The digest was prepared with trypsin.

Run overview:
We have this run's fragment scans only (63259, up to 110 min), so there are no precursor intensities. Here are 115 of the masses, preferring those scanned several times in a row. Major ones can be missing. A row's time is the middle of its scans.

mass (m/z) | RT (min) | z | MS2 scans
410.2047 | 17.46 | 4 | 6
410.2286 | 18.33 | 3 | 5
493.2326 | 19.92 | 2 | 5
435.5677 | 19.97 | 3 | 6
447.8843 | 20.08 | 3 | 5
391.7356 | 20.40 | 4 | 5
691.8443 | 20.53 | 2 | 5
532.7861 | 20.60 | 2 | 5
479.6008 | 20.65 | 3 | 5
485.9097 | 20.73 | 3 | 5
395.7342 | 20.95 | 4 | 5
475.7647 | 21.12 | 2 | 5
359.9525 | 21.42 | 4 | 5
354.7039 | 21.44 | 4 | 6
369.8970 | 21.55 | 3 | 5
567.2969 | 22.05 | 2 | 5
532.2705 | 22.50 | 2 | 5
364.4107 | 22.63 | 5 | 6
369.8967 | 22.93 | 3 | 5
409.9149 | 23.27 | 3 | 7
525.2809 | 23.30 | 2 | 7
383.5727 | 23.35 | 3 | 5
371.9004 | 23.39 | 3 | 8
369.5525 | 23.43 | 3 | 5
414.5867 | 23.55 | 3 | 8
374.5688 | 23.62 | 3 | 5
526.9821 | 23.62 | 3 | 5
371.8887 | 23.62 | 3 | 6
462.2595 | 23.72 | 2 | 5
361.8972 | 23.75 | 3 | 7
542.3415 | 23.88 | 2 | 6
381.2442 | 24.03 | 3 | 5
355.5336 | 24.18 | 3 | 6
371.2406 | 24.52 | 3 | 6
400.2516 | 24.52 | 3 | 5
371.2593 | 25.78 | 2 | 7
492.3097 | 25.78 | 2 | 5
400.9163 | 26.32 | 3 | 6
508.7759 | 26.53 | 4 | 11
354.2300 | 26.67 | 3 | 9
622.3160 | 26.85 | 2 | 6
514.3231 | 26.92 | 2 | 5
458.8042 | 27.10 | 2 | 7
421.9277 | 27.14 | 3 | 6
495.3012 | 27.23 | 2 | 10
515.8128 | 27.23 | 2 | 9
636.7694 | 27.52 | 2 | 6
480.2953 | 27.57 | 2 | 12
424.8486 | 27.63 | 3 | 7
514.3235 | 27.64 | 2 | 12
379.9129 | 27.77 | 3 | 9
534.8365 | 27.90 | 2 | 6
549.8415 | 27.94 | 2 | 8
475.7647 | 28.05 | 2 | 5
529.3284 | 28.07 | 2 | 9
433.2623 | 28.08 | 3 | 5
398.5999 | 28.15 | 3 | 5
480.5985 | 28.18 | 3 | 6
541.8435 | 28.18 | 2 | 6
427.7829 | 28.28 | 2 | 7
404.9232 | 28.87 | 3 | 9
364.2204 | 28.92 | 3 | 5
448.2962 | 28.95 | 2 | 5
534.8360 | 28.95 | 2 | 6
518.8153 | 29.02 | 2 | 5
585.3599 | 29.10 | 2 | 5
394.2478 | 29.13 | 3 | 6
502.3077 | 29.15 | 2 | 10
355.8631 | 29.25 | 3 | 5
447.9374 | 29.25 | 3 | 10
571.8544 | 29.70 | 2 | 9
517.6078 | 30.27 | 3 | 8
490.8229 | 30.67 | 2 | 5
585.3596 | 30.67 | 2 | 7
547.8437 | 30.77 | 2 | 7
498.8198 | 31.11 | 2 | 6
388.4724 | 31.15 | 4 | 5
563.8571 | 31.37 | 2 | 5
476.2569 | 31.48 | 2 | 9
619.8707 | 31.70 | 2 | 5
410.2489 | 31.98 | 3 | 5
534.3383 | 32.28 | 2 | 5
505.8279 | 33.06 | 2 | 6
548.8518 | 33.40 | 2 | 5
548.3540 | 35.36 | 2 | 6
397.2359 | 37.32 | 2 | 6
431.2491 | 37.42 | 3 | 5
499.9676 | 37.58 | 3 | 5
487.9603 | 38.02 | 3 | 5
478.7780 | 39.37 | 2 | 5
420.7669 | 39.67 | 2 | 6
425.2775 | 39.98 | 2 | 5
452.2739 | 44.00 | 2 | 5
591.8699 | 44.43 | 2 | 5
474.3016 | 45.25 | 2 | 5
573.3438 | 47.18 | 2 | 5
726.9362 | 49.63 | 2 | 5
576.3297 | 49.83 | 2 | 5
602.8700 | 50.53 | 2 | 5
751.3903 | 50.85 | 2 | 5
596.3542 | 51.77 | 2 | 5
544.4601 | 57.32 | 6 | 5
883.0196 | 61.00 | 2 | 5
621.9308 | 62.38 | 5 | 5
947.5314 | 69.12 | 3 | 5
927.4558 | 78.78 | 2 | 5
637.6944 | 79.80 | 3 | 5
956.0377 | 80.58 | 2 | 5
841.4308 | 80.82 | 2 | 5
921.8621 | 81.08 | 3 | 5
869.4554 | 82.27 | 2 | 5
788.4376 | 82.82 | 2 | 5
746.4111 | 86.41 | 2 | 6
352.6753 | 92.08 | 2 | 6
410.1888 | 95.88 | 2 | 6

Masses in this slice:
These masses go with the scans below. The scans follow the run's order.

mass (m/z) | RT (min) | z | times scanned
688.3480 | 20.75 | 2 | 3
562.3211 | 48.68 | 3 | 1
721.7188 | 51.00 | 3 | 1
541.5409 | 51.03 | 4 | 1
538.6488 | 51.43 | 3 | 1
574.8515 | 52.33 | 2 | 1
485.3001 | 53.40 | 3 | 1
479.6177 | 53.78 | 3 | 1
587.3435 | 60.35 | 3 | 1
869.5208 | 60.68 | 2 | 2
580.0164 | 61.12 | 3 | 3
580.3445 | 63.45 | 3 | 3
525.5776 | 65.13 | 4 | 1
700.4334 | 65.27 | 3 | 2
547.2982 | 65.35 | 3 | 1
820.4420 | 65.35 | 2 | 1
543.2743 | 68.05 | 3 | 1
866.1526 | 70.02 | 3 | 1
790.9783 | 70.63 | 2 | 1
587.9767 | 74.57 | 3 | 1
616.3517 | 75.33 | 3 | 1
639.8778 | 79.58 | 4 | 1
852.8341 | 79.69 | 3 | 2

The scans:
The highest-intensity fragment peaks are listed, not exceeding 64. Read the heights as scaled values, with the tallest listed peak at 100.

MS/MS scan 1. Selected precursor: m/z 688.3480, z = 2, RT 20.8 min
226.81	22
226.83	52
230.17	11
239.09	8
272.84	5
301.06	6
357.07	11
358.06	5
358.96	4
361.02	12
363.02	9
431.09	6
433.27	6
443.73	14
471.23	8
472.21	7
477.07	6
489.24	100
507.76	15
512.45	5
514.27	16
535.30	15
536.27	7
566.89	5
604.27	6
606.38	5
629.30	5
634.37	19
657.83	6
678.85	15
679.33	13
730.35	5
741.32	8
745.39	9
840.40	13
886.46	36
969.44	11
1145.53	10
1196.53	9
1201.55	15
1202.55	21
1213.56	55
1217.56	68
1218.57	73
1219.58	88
ID: (tmtpro)-TEVHDQGER via the M+1 peak (0.99)
Peaks accounted for:
- 489.24: y4
- 604.27: y5
- 741.32: y6
- 840.40: y7
- 969.44: y8
- 535.30: b2
- 634.37: b3
- 886.46: b5
- 443.73: b5 2+
- 507.76: b6 2+
- 536.27: b7 2+
- 471.23: y4-H2O
- 472.21: y4-NH3
- 606.38: a3
- 678.85: parent-H2O 2+
- 679.33: parent-NH3 2+

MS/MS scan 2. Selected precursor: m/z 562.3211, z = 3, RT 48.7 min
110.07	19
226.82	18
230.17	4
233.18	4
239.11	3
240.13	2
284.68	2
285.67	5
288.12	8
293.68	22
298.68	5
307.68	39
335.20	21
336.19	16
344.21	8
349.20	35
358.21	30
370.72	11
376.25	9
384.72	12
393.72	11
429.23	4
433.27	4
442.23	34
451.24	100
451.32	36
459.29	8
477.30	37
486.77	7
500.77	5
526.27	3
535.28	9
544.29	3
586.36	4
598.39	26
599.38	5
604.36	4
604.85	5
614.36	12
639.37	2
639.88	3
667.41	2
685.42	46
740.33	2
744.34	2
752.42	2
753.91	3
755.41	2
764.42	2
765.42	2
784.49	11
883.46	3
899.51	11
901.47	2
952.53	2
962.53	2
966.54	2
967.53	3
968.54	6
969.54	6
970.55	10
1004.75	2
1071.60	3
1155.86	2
ID: (tmtpro)-ATHTADVSFK(tmtpro) (0.99)
Peaks accounted for:
- 451.32: y1
- 598.39: y2
- 685.42: y3
- 784.49: y4
- 899.51: y5
- 970.55: y6
- 1071.60: y7
- 376.25: b1
- 477.30: b2
- 614.36: b3
- 307.68: b3 2+
- 358.21: b4 2+
- 393.72: b5 2+
- 901.47: b6
- 451.24: b6 2+
- 500.77: b7 2+
- 544.29: b8 2+
- 667.41: y3-H2O
- 459.29: b2-H2O
- 298.68: b3-H2O 2+
- 349.20: b4-H2O 2+
- 384.72: b5-H2O 2+
- 883.46: b6-H2O
- 442.23: b6-H2O 2+
- 535.28: b8-H2O 2+
- 586.36: a3
- 239.11: internal-TH
- 288.12: internal-TAD
- 110.07: imm(H)

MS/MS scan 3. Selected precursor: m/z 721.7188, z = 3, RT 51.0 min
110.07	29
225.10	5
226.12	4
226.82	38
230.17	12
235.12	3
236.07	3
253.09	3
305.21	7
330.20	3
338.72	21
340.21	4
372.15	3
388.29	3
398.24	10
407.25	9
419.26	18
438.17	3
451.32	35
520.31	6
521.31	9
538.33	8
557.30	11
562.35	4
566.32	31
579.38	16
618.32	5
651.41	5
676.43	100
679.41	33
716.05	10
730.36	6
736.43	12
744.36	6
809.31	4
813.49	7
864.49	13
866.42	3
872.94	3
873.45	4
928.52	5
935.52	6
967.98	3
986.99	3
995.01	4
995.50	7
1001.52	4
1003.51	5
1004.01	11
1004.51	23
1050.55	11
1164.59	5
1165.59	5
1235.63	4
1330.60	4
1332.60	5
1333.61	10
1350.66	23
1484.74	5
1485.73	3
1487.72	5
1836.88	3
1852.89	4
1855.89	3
ID: (tmtpro)-NFIGQADNADHPQK(tmtpro) (0.99)
Peaks accounted for:
- 451.32: y1
- 579.38: y2
- 676.43: y3
- 338.72: y3 2+
- 813.49: y4
- 407.25: y4 2+
- 928.52: y5
- 557.30: y7 2+
- 1484.74: y11
- 872.94: y13 2+
- 419.26: b1
- 566.32: b2
- 679.41: b3
- 736.43: b4
- 864.49: b5
- 935.52: b6
- 1050.55: b7
- 1164.59: b8
- 1235.63: b9
- 1350.66: b10
- 1487.72: b11
- 744.36: b11 2+
- 562.35: y2-NH3
- 330.20: y3-NH3 2+
- 538.33: a2
- 651.41: a3
- 716.05: parent-NH3 3+
- 225.10: internal-DH-CO
- 226.12: internal-PQ
- 235.12: internal-HP
- 253.09: internal-DH
- 372.15: internal-GQAD
- 438.17: internal-NADH
- 110.07: imm(H)
- 305.21: whole tag
- 873.45: y13 2+ M+1
- 1165.59: b8 M+1

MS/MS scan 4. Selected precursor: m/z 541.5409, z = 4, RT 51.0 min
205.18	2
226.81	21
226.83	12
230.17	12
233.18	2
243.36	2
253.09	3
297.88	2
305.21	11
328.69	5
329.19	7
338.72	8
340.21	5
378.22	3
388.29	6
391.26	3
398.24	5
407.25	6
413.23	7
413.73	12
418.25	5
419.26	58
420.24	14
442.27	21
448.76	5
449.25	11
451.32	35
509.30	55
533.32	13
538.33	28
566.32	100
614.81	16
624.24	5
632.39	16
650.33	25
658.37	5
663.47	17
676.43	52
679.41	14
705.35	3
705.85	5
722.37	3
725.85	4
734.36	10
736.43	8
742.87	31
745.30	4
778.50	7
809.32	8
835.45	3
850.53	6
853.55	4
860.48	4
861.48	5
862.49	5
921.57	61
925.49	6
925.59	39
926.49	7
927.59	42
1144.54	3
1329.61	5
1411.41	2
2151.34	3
Same neutral mass as scan 3, in a different charge state and at about the same time. The peaks in common include scan 3's b1, b2, b3, b4, y1, y3, y3 2+ and y4 2+.
ID: (tmtpro)-NFIGQADNADHPQK(tmtpro) (0.99)
Peaks accounted for:
- 451.32: y1
- 676.43: y3
- 338.72: y3 2+
- 407.25: y4 2+
- 614.81: y8 2+
- 650.33: y9 2+
- 742.87: y11 2+
- 419.26: b1
- 566.32: b2
- 679.41: b3
- 736.43: b4
- 705.35: y10-H2O 2+
- 705.85: y10-NH3 2+
- 734.36: y11-NH3 2+
- 391.26: a1
- 538.33: a2
- 253.09: internal-DH
- 305.21: whole tag

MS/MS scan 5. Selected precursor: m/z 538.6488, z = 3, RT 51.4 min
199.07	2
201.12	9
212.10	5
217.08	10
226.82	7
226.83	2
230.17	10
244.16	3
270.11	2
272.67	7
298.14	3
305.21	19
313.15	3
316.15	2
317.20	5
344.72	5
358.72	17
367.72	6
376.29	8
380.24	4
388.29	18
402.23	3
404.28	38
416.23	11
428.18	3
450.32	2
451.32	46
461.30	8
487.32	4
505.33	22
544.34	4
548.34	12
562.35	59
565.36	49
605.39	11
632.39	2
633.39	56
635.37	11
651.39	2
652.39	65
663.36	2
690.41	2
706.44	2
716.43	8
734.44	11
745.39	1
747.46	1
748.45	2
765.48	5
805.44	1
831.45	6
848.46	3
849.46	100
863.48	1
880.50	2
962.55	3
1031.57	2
ID: (tmtpro)-VTGATDLSNK(tmtpro) (0.99)
Peaks accounted for:
- 451.32: y1
- 565.36: y2
- 652.39: y3
- 765.48: y4
- 880.50: y5
- 404.28: b1
- 505.33: b2
- 562.35: b3
- 633.39: b4
- 734.44: b5
- 849.46: b6
- 962.55: b7
- 548.34: y2-NH3
- 635.37: y3-NH3
- 747.46: y4-H2O
- 748.45: y4-NH3
- 863.48: y5-NH3
- 487.32: b2-H2O
- 544.34: b3-H2O
- 716.43: b5-H2O
- 831.45: b6-H2O
- 1031.57: b8-H2O
- 376.29: a1
- 605.39: a4
- 706.44: a5
- 199.07: internal-TD-H2O
- 201.12: internal-LS
- 217.08: internal-TD
- 298.14: internal-DLS-H2O
- 316.15: internal-DLS
- 305.21: whole tag

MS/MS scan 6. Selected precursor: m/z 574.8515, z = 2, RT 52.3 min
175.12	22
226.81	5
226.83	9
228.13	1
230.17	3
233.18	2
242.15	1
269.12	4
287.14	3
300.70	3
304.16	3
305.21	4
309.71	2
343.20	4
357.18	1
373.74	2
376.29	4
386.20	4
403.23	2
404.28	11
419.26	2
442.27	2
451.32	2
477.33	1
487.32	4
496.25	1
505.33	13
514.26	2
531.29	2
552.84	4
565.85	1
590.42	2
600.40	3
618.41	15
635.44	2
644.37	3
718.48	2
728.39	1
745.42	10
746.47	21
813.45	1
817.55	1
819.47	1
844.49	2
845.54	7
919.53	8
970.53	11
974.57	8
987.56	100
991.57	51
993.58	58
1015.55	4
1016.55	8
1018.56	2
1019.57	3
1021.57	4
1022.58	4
ID: (tmtpro)-VTLQVER (0.99)
Peaks accounted for:
- 175.12: y1
- 304.16: y2
- 403.23: y3
- 531.29: y4
- 644.37: y5
- 745.42: y6
- 404.28: b1
- 505.33: b2
- 618.41: b3
- 746.47: b4
- 845.54: b5
- 287.14: y2-NH3
- 386.20: y3-NH3
- 514.26: y4-NH3
- 728.39: y6-NH3
- 487.32: b2-H2O
- 600.40: b3-H2O
- 376.29: a1
- 477.33: a2
- 590.42: a3
- 718.48: a4
- 817.55: a5
- 565.85: parent-H2O 2+
- 343.20: internal-TLQ
- 357.18: internal-QVE
- 442.27: internal-TLQV
- 305.21: whole tag

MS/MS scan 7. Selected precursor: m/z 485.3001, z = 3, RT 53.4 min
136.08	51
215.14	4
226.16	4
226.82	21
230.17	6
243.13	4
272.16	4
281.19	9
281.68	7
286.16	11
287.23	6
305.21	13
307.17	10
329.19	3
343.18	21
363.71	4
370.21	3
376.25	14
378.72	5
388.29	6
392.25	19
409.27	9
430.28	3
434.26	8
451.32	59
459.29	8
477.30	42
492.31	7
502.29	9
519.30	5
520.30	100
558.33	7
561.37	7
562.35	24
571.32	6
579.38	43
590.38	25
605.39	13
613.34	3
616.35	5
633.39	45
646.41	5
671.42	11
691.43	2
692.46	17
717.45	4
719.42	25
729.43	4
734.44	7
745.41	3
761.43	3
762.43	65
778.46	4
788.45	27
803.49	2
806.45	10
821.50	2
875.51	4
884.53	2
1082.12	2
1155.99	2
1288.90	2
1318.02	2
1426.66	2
ID: (tmtpro)-SQIEIQK(tmtpro) (0.99)
Peaks accounted for:
- 451.32: y1
- 226.16: y1 2+
- 579.38: y2
- 692.46: y3
- 821.50: y4
- 392.25: b1
- 520.30: b2
- 633.39: b3
- 762.43: b4
- 875.51: b5
- 561.37: y2-H2O
- 562.35: y2-NH3
- 281.68: y2-NH3 2+
- 803.49: y4-H2O
- 502.29: b2-H2O
- 745.41: b4-NH3
- 492.31: a2
- 605.39: a3
- 734.44: a4
- 215.14: internal-IE-CO
- 243.13: internal-IE
- 305.21: whole tag
Another precursor seems to contribute: (tmtpro)-EHNVLQAIAR, 3+, precursor 485.62. Ions: y4 430.28, y5 558.33, b2 571.32, y6 671.42, y8 884.53

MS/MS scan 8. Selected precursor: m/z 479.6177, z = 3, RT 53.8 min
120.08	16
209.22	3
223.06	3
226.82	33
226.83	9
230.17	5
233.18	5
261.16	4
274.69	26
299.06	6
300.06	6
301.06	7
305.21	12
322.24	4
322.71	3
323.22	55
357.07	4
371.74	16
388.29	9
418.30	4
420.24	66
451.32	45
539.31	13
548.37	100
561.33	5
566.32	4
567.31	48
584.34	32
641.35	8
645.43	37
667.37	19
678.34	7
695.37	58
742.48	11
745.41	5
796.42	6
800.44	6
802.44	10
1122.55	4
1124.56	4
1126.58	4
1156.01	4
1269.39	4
ID: (tmtpro)-DFQPPPK(tmtpro) (0.99)
Peaks accounted for:
- 451.32: y1
- 548.37: y2
- 274.69: y2 2+
- 645.43: y3
- 323.22: y3 2+
- 742.48: y4
- 371.74: y4 2+
- 420.24: b1
- 567.31: b2
- 695.37: b3
- 678.34: b3-NH3
- 539.31: a2
- 667.37: a3
- 120.08: imm(F)
- 305.21: whole tag

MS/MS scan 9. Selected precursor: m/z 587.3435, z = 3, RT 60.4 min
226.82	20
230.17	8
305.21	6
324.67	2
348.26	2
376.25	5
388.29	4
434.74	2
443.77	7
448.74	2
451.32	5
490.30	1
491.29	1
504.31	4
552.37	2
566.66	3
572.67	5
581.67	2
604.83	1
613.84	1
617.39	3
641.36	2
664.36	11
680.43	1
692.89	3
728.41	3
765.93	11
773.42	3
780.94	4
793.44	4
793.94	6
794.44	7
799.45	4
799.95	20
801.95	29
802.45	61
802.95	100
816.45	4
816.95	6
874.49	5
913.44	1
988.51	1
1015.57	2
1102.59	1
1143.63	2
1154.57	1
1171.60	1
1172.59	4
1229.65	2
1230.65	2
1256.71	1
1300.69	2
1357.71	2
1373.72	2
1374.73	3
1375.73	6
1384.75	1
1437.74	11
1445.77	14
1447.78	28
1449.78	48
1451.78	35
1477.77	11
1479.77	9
ID: no confident match

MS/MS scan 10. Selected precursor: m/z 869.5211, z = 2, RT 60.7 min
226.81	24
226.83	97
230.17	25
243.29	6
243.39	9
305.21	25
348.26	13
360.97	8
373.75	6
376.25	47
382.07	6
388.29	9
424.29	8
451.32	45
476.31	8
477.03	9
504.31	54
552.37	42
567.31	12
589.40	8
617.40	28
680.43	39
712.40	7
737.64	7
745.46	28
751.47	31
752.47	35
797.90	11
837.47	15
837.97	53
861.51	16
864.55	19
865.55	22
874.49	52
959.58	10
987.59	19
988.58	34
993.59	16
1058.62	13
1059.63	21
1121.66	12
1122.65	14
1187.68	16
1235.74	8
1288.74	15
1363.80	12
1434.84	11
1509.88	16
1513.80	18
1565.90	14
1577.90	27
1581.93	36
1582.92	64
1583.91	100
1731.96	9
ID: (tmtpro)-AQLQEIAQTK(tmtpro) (0.99)
Peaks accounted for:
- 451.32: y1
- 552.37: y2
- 680.43: y3
- 751.47: y4
- 864.55: y5
- 993.59: y6
- 1121.66: y7
- 376.25: b1
- 504.31: b2
- 617.40: b3
- 745.46: b4
- 874.49: b5
- 987.59: b6
- 1058.62: b7
- 348.26: a1
- 476.31: a2
- 589.40: a3
- 959.58: a6
- 305.21: whole tag
- 1122.65: y7 M+1

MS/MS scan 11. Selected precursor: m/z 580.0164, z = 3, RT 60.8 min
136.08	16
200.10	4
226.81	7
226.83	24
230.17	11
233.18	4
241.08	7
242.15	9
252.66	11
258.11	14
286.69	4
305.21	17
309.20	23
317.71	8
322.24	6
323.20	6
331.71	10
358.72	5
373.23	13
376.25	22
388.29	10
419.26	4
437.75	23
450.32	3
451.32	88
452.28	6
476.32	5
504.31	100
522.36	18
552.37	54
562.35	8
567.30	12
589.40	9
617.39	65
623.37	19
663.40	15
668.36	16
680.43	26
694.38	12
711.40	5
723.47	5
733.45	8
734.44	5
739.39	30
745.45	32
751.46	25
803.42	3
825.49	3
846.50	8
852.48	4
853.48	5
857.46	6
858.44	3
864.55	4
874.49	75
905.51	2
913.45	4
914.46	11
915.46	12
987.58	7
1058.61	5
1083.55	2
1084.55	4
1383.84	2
Same neutral mass as scan 10, at another charge and at about the same time. Shared peaks include that scan's b5, b6, b7, y1, y2, y3, y4 and y5.
ID: (tmtpro)-AQLQEIAQTK(tmtpro) (0.99)
Peaks accounted for:
- 451.32: y1
- 552.37: y2
- 680.43: y3
- 751.46: y4
- 864.55: y5
- 376.25: b1
- 504.31: b2
- 617.39: b3
- 745.45: b4
- 874.49: b5
- 987.58: b6
- 1058.61: b7
- 663.40: y3-NH3
- 331.71: y3-H2O 2+
- 733.45: y4-H2O
- 734.44: y4-NH3
- 476.32: a2
- 589.40: a3
- 846.50: a5
- 200.10: internal-AQ
- 242.15: internal-QL
- 258.11: internal-QE
- 305.21: whole tag

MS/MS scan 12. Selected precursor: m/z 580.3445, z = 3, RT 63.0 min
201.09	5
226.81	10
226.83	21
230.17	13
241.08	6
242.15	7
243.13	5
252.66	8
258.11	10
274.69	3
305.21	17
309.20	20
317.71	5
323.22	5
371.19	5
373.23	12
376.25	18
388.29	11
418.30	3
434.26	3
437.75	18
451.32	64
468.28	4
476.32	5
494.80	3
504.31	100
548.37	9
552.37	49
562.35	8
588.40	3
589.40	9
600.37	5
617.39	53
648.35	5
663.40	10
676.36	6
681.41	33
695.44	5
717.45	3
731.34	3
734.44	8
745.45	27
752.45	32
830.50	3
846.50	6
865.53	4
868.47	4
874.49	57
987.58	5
Against scan 10, this peptide measures about 0.98 Da heavier. Shared peaks include that scan's b1, b2, b3, b4, b5, b6, y1 and y2. Shifted by that mass: scan 10's y3 to 681.41, y4 to 752.45, y5 to 865.53.
ID: (tmtpro)-AQLQEIAQ(deam)TK(tmtpro) (0.99)
Peaks accounted for:
- 451.32: y1
- 552.37: y2
- 681.41: y3
- 752.45: y4
- 865.53: y5
- 376.25: b1
- 504.31: b2
- 617.39: b3
- 745.45: b4
- 874.49: b5
- 987.58: b6
- 663.40: y3-H2O
- 734.44: y4-H2O
- 600.37: b3-NH3
- 476.32: a2
- 589.40: a3
- 717.45: a4
- 846.50: a5
- 201.09: internal-AQ(deam)
- 242.15: internal-QL
- 243.13: internal-EI
- 258.11: internal-QE
- 371.19: internal-LQE
- 305.21: whole tag

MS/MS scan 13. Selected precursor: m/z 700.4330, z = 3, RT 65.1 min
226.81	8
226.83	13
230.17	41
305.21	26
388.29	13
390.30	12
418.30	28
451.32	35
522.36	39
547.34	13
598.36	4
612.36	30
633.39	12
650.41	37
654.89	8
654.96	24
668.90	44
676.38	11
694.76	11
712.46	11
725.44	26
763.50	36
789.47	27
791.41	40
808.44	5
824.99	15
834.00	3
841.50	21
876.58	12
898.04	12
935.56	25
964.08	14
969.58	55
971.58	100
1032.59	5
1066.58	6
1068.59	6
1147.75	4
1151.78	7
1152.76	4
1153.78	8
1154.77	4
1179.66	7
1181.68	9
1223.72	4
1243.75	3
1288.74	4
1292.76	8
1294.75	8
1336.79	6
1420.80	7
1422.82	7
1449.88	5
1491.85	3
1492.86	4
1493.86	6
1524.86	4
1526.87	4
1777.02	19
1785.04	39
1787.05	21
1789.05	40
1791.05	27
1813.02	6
ID: (tmtpro)-IEEDK(tmtpro)ILQAK(tmtpro) (0.99)
Peaks accounted for:
- 451.32: y1
- 522.36: y2
- 650.41: y3
- 763.50: y4
- 876.58: y5
- 712.46: y7 2+
- 841.50: y9 2+
- 418.30: b1
- 547.34: b2
- 676.38: b3
- 791.41: b4
- 1223.72: b5
- 612.36: b5 2+
- 1336.79: b6
- 668.90: b6 2+
- 1449.88: b7
- 725.44: b7 2+
- 789.47: b8 2+
- 824.99: b9 2+
- 633.39: y3-NH3
- 390.30: a1
- 694.76: parent-NH3 3+
- 305.21: whole tag

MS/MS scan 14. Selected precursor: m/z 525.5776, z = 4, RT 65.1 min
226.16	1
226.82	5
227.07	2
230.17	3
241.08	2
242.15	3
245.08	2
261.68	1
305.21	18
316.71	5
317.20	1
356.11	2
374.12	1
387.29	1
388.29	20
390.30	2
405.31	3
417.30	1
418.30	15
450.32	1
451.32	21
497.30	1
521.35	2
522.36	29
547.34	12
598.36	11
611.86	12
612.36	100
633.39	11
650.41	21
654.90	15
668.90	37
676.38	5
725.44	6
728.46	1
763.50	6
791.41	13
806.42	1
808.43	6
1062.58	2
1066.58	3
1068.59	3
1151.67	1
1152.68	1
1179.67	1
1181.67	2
Same neutral mass as scan 13, at another charge and at about the same time. The peaks in common include that scan's b4, b5 2+, b6 2+, b7 2+, y1, y2, y3 and y4.
ID: (tmtpro)-IEEDK(tmtpro)ILQAK(tmtpro) (0.99)
Peaks accounted for:
- 451.32: y1
- 226.16: y1 2+
- 522.36: y2
- 261.68: y2 2+
- 650.41: y3
- 763.50: y4
- 418.30: b1
- 547.34: b2
- 676.38: b3
- 791.41: b4
- 612.36: b5 2+
- 668.90: b6 2+
- 725.44: b7 2+
- 633.39: y3-NH3
- 317.20: y3-NH3 2+
- 390.30: a1
- 227.07: internal-ED-H2O
- 242.15: internal-LQ
- 245.08: internal-ED
- 356.11: internal-EED-H2O
- 374.12: internal-EED
- 806.42: internal-EEDK(tmtpro)
- 305.21: whole tag

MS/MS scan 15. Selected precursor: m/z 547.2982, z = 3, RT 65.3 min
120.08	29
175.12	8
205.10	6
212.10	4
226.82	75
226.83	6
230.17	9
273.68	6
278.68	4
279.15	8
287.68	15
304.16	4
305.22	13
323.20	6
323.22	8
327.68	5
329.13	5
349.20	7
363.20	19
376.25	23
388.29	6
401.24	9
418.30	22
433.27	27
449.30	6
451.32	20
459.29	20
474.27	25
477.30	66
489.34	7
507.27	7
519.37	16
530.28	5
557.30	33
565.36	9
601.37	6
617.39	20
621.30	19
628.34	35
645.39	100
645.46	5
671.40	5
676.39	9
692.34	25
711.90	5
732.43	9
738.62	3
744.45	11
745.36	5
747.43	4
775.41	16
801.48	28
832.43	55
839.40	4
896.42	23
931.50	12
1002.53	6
ID: (tmtpro)-ATPAVGFAM(ox)GLER (0.99)
Peaks accounted for:
- 175.12: y1
- 304.16: y2
- 474.27: y4
- 621.30: y5
- 692.34: y6
- 839.40: y7
- 896.42: y8
- 376.25: b1
- 477.30: b2
- 645.39: b4
- 744.45: b5
- 801.48: b6
- 557.30: y5-CH4SO
- 628.34: y6-CH4SO
- 775.41: y7-CH4SO
- 832.43: y8-CH4SO
- 931.50: y9-CH4SO
- 1002.53: y10-CH4SO
- 459.29: b2-H2O
- 449.30: a2
- 617.39: a4
- 205.10: internal-GF
- 120.08: imm(F)
- 305.22: whole tag

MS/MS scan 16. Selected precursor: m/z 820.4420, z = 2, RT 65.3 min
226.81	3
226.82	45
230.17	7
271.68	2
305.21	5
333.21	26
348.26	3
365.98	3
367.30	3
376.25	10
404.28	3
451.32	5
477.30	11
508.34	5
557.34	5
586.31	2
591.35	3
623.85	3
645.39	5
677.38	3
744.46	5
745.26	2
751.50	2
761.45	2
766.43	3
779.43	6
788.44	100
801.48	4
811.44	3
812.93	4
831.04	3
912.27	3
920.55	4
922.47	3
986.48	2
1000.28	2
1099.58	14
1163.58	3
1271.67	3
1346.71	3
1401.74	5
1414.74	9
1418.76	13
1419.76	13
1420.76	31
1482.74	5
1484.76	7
Same neutral mass as scan 15, in a different charge state and at about the same time. Recurring here: that scan's b1, b2, b4, b5 and b6.
ID: (tmtpro)-ATPAVGFAM(ox)GLER (0.90)
Peaks accounted for:
- 1163.58: y11
- 376.25: b1
- 477.30: b2
- 645.39: b4
- 744.46: b5
- 801.48: b6
- 1099.58: y11-CH4SO
- 348.26: a1
- 788.44: parent-CH4SO 2+
- 811.44: parent-H2O 2+
- 305.21: whole tag

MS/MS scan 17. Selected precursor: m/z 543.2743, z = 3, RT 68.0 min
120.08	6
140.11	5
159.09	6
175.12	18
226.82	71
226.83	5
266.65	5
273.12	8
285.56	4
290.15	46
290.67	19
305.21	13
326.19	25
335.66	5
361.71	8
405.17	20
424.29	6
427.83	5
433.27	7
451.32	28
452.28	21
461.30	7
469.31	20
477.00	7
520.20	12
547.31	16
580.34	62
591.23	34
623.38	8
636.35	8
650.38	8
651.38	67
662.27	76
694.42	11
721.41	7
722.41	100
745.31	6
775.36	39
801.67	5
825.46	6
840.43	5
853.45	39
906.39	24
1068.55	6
ID: (tmtpro)-FQAAMLAADDDR (0.99)
Peaks accounted for:
- 175.12: y1
- 290.15: y2
- 405.17: y3
- 520.20: y4
- 591.23: y5
- 662.27: y6
- 775.36: y7
- 906.39: y8
- 452.28: b1
- 580.34: b2
- 651.38: b3
- 722.41: b4
- 853.45: b5
- 273.12: y2-NH3
- 424.29: a1
- 623.38: a3
- 694.42: a4
- 825.46: a5
- 120.08: imm(F)
- 305.21: whole tag

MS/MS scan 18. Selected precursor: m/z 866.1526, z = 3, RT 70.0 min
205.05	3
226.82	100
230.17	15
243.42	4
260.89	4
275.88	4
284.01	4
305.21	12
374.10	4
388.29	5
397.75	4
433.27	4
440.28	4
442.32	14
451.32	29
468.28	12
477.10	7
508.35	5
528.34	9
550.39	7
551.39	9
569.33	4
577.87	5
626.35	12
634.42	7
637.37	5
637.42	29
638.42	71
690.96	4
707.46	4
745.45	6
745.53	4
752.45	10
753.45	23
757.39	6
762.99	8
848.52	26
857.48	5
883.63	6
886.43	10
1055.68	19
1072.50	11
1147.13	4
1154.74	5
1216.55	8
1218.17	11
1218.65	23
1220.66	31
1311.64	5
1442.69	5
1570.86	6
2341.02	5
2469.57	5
ID: (tmtpro)-YTGMEADGSLLVGDK(tmtpro)K(tmtpro) (0.99)
Peaks accounted for:
- 451.32: y1
- 883.63: y2
- 442.32: y2 2+
- 1055.68: y4
- 528.34: y4 2+
- 1154.74: y5
- 577.87: y5 2+
- 634.42: y6 2+
- 690.96: y7 2+
- 762.99: y9 2+
- 468.28: b1
- 569.33: b2
- 626.35: b3
- 757.39: b4
- 886.43: b5
- 1072.50: b7
- 1216.55: b9
- 1311.64: b10-H2O
- 440.28: a1
- 305.21: whole tag

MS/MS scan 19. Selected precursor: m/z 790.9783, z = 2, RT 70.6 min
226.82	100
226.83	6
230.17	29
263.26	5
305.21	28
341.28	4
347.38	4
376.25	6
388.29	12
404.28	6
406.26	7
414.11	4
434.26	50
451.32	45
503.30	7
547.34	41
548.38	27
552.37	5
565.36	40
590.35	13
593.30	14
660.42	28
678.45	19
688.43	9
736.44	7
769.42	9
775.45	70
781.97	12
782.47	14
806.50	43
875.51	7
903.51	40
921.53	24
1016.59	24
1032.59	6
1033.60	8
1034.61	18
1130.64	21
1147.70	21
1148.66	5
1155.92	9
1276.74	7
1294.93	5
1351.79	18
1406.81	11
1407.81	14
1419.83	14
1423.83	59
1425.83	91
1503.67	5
ID: (tmtpro)-ELLDQLNK(tmtpro) (0.99)
Peaks accounted for:
- 451.32: y1
- 565.36: y2
- 678.45: y3
- 806.50: y4
- 921.53: y5
- 1034.61: y6
- 1147.70: y7
- 434.26: b1
- 547.34: b2
- 660.42: b3
- 775.45: b4
- 903.51: b5
- 1016.59: b6
- 1130.64: b7
- 406.26: a1
- 875.51: a5
- 781.97: parent-H2O 2+
- 782.47: parent-NH3 2+
- 305.21: whole tag

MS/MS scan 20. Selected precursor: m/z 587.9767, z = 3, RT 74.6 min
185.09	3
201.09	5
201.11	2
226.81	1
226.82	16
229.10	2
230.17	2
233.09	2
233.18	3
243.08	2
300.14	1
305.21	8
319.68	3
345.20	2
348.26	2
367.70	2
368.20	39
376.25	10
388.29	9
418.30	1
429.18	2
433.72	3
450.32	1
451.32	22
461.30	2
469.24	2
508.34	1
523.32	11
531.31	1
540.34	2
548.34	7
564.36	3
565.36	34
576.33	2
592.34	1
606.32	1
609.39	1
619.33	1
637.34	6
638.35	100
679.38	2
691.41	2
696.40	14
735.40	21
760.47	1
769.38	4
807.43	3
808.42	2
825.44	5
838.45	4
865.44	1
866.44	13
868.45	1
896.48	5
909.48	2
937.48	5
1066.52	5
ID: (tmtpro)-AFDPMAEMNK(tmtpro) (0.99)
Peaks accounted for:
- 451.32: y1
- 565.36: y2
- 696.40: y3
- 825.44: y4
- 896.48: y5
- 376.25: b1
- 523.32: b2
- 638.35: b3
- 735.40: b4
- 866.44: b5
- 937.48: b6
- 1066.52: b7
- 548.34: y2-NH3
- 679.38: y3-NH3
- 807.43: y4-H2O
- 808.42: y4-NH3
- 348.26: a1
- 838.45: a5
- 909.48: a6
- 201.09: internal-AE
- 201.11: internal-PM-CO
- 229.10: internal-PM
- 300.14: internal-PMA
- 429.18: internal-PMAE
- 305.21: whole tag

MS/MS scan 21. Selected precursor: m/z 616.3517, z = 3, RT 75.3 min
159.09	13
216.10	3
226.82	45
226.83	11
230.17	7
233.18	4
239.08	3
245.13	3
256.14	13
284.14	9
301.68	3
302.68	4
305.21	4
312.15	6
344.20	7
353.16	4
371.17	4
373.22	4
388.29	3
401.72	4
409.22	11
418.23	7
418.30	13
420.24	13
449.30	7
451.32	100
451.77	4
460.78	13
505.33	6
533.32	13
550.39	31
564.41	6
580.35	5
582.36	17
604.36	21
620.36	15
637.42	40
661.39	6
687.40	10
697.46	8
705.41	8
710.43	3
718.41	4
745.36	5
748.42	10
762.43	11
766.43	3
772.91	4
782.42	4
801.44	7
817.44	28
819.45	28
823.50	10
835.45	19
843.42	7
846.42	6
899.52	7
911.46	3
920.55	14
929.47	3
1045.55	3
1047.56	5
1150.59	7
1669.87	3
ID: (tmtpro)-ISDQSISDFVK(tmtpro) (0.99)
Peaks accounted for:
- 451.32: y1
- 550.39: y2
- 697.46: y3
- 899.52: y5
- 418.30: b1
- 505.33: b2
- 620.36: b3
- 748.42: b4
- 835.45: b5
- 1150.59: b8
- 817.44: b5-H2O
- 305.21: whole tag

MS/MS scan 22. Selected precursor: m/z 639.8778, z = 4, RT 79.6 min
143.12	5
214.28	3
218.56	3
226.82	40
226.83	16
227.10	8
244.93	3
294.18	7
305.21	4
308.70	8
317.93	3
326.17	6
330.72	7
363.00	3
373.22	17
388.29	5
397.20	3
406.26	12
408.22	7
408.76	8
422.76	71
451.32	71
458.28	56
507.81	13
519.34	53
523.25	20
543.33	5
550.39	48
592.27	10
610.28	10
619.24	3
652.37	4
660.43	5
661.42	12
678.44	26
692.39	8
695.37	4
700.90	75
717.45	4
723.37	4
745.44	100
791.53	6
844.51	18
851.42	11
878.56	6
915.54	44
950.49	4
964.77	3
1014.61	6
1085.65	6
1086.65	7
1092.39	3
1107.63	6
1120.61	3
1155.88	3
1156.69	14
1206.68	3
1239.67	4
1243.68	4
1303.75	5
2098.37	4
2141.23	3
ID: (tmtpro)-TIPEVAVAAPPVNDSLQVK(tmtpro) (0.99)
Peaks accounted for:
- 451.32: y1
- 550.39: y2
- 678.44: y3
- 791.53: y4
- 878.56: y5
- 1107.63: y7
- 1303.75: y9
- 700.90: y10 2+
- 406.26: b1
- 519.34: b2
- 745.44: b4
- 844.51: b5
- 915.54: b6
- 1014.61: b7
- 1085.65: b8
- 1156.69: b9
- 660.43: y3-H2O
- 661.42: y3-NH3
- 692.39: y10-NH3 2+
- 717.45: a4
- 227.10: internal-PE
- 294.18: internal-PPV
- 326.17: internal-PEV
- 397.20: internal-PEVA
- 408.22: internal-PPVN
- 523.25: internal-PPVND
- 610.28: internal-PPVNDS
- 305.21: whole tag
- 1086.65: b8 M+1

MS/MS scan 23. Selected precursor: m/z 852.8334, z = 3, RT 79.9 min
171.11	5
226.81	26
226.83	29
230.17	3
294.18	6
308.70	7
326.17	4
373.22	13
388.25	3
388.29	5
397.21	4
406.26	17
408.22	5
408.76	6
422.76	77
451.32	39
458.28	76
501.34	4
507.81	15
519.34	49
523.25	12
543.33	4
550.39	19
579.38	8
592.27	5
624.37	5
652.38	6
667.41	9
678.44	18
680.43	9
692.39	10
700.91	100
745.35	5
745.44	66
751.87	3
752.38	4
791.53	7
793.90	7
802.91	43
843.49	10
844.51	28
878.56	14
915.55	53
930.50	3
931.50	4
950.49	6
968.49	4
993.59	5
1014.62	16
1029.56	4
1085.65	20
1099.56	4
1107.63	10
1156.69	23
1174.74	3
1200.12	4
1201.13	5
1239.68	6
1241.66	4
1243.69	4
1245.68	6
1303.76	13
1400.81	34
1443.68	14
Same neutral mass as scan 22, in a different charge state and at about the same time. The peaks in common include that scan's y1, y2, y3, y4, y5, y7, y9 and y10 2+.
ID: (tmtpro)-TIPEVAVAAPPVNDSLQVK(tmtpro) (0.99)
Peaks accounted for:
- 451.32: y1
- 550.39: y2
- 678.44: y3
- 791.53: y4
- 878.56: y5
- 993.59: y6
- 1107.63: y7
- 1303.76: y9
- 652.38: y9 2+
- 1400.81: y10
- 700.91: y10 2+
- 406.26: b1
- 519.34: b2
- 745.44: b4
- 844.51: b5
- 915.55: b6
- 1014.62: b7
- 1085.65: b8
- 1156.69: b9
- 692.39: y10-NH3 2+
- 501.34: b2-H2O
- 171.11: internal-VA
- 294.18: internal-PPV
- 326.17: internal-PEV
- 397.21: internal-PEVA
- 408.22: internal-PPVN
- 523.25: internal-PPVND

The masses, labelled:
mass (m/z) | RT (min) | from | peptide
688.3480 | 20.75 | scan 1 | (tmtpro)-TEVHDQGER via the M+1 peak
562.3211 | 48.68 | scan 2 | (tmtpro)-ATHTADVSFK(tmtpro)
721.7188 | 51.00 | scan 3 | (tmtpro)-NFIGQADNADHPQK(tmtpro)
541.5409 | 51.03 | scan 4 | (tmtpro)-NFIGQADNADHPQK(tmtpro)
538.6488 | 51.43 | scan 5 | (tmtpro)-VTGATDLSNK(tmtpro)
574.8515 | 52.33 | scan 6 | (tmtpro)-VTLQVER
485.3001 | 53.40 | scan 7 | (tmtpro)-SQIEIQK(tmtpro)
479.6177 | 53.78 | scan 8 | (tmtpro)-DFQPPPK(tmtpro)
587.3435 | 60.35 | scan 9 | unknown
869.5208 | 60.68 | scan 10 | (tmtpro)-AQLQEIAQTK(tmtpro)
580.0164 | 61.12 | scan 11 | (tmtpro)-AQLQEIAQTK(tmtpro)
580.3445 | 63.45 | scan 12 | (tmtpro)-AQLQEIAQ(deam)TK(tmtpro)
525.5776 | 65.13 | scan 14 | (tmtpro)-IEEDK(tmtpro)ILQAK(tmtpro)
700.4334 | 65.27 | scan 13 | (tmtpro)-IEEDK(tmtpro)ILQAK(tmtpro)
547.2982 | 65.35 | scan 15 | (tmtpro)-ATPAVGFAM(ox)GLER
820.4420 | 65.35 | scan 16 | (tmtpro)-ATPAVGFAM(ox)GLER
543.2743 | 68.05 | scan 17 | (tmtpro)-FQAAMLAADDDR
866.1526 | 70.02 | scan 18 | (tmtpro)-YTGMEADGSLLVGDK(tmtpro)K(tmtpro)
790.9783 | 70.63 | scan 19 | (tmtpro)-ELLDQLNK(tmtpro)
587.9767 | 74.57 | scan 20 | (tmtpro)-AFDPMAEMNK(tmtpro)
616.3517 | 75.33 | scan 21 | (tmtpro)-ISDQSISDFVK(tmtpro)
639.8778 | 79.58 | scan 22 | (tmtpro)-TIPEVAVAAPPVNDSLQVK(tmtpro)
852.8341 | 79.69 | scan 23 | (tmtpro)-TIPEVAVAAPPVNDSLQVK(tmtpro)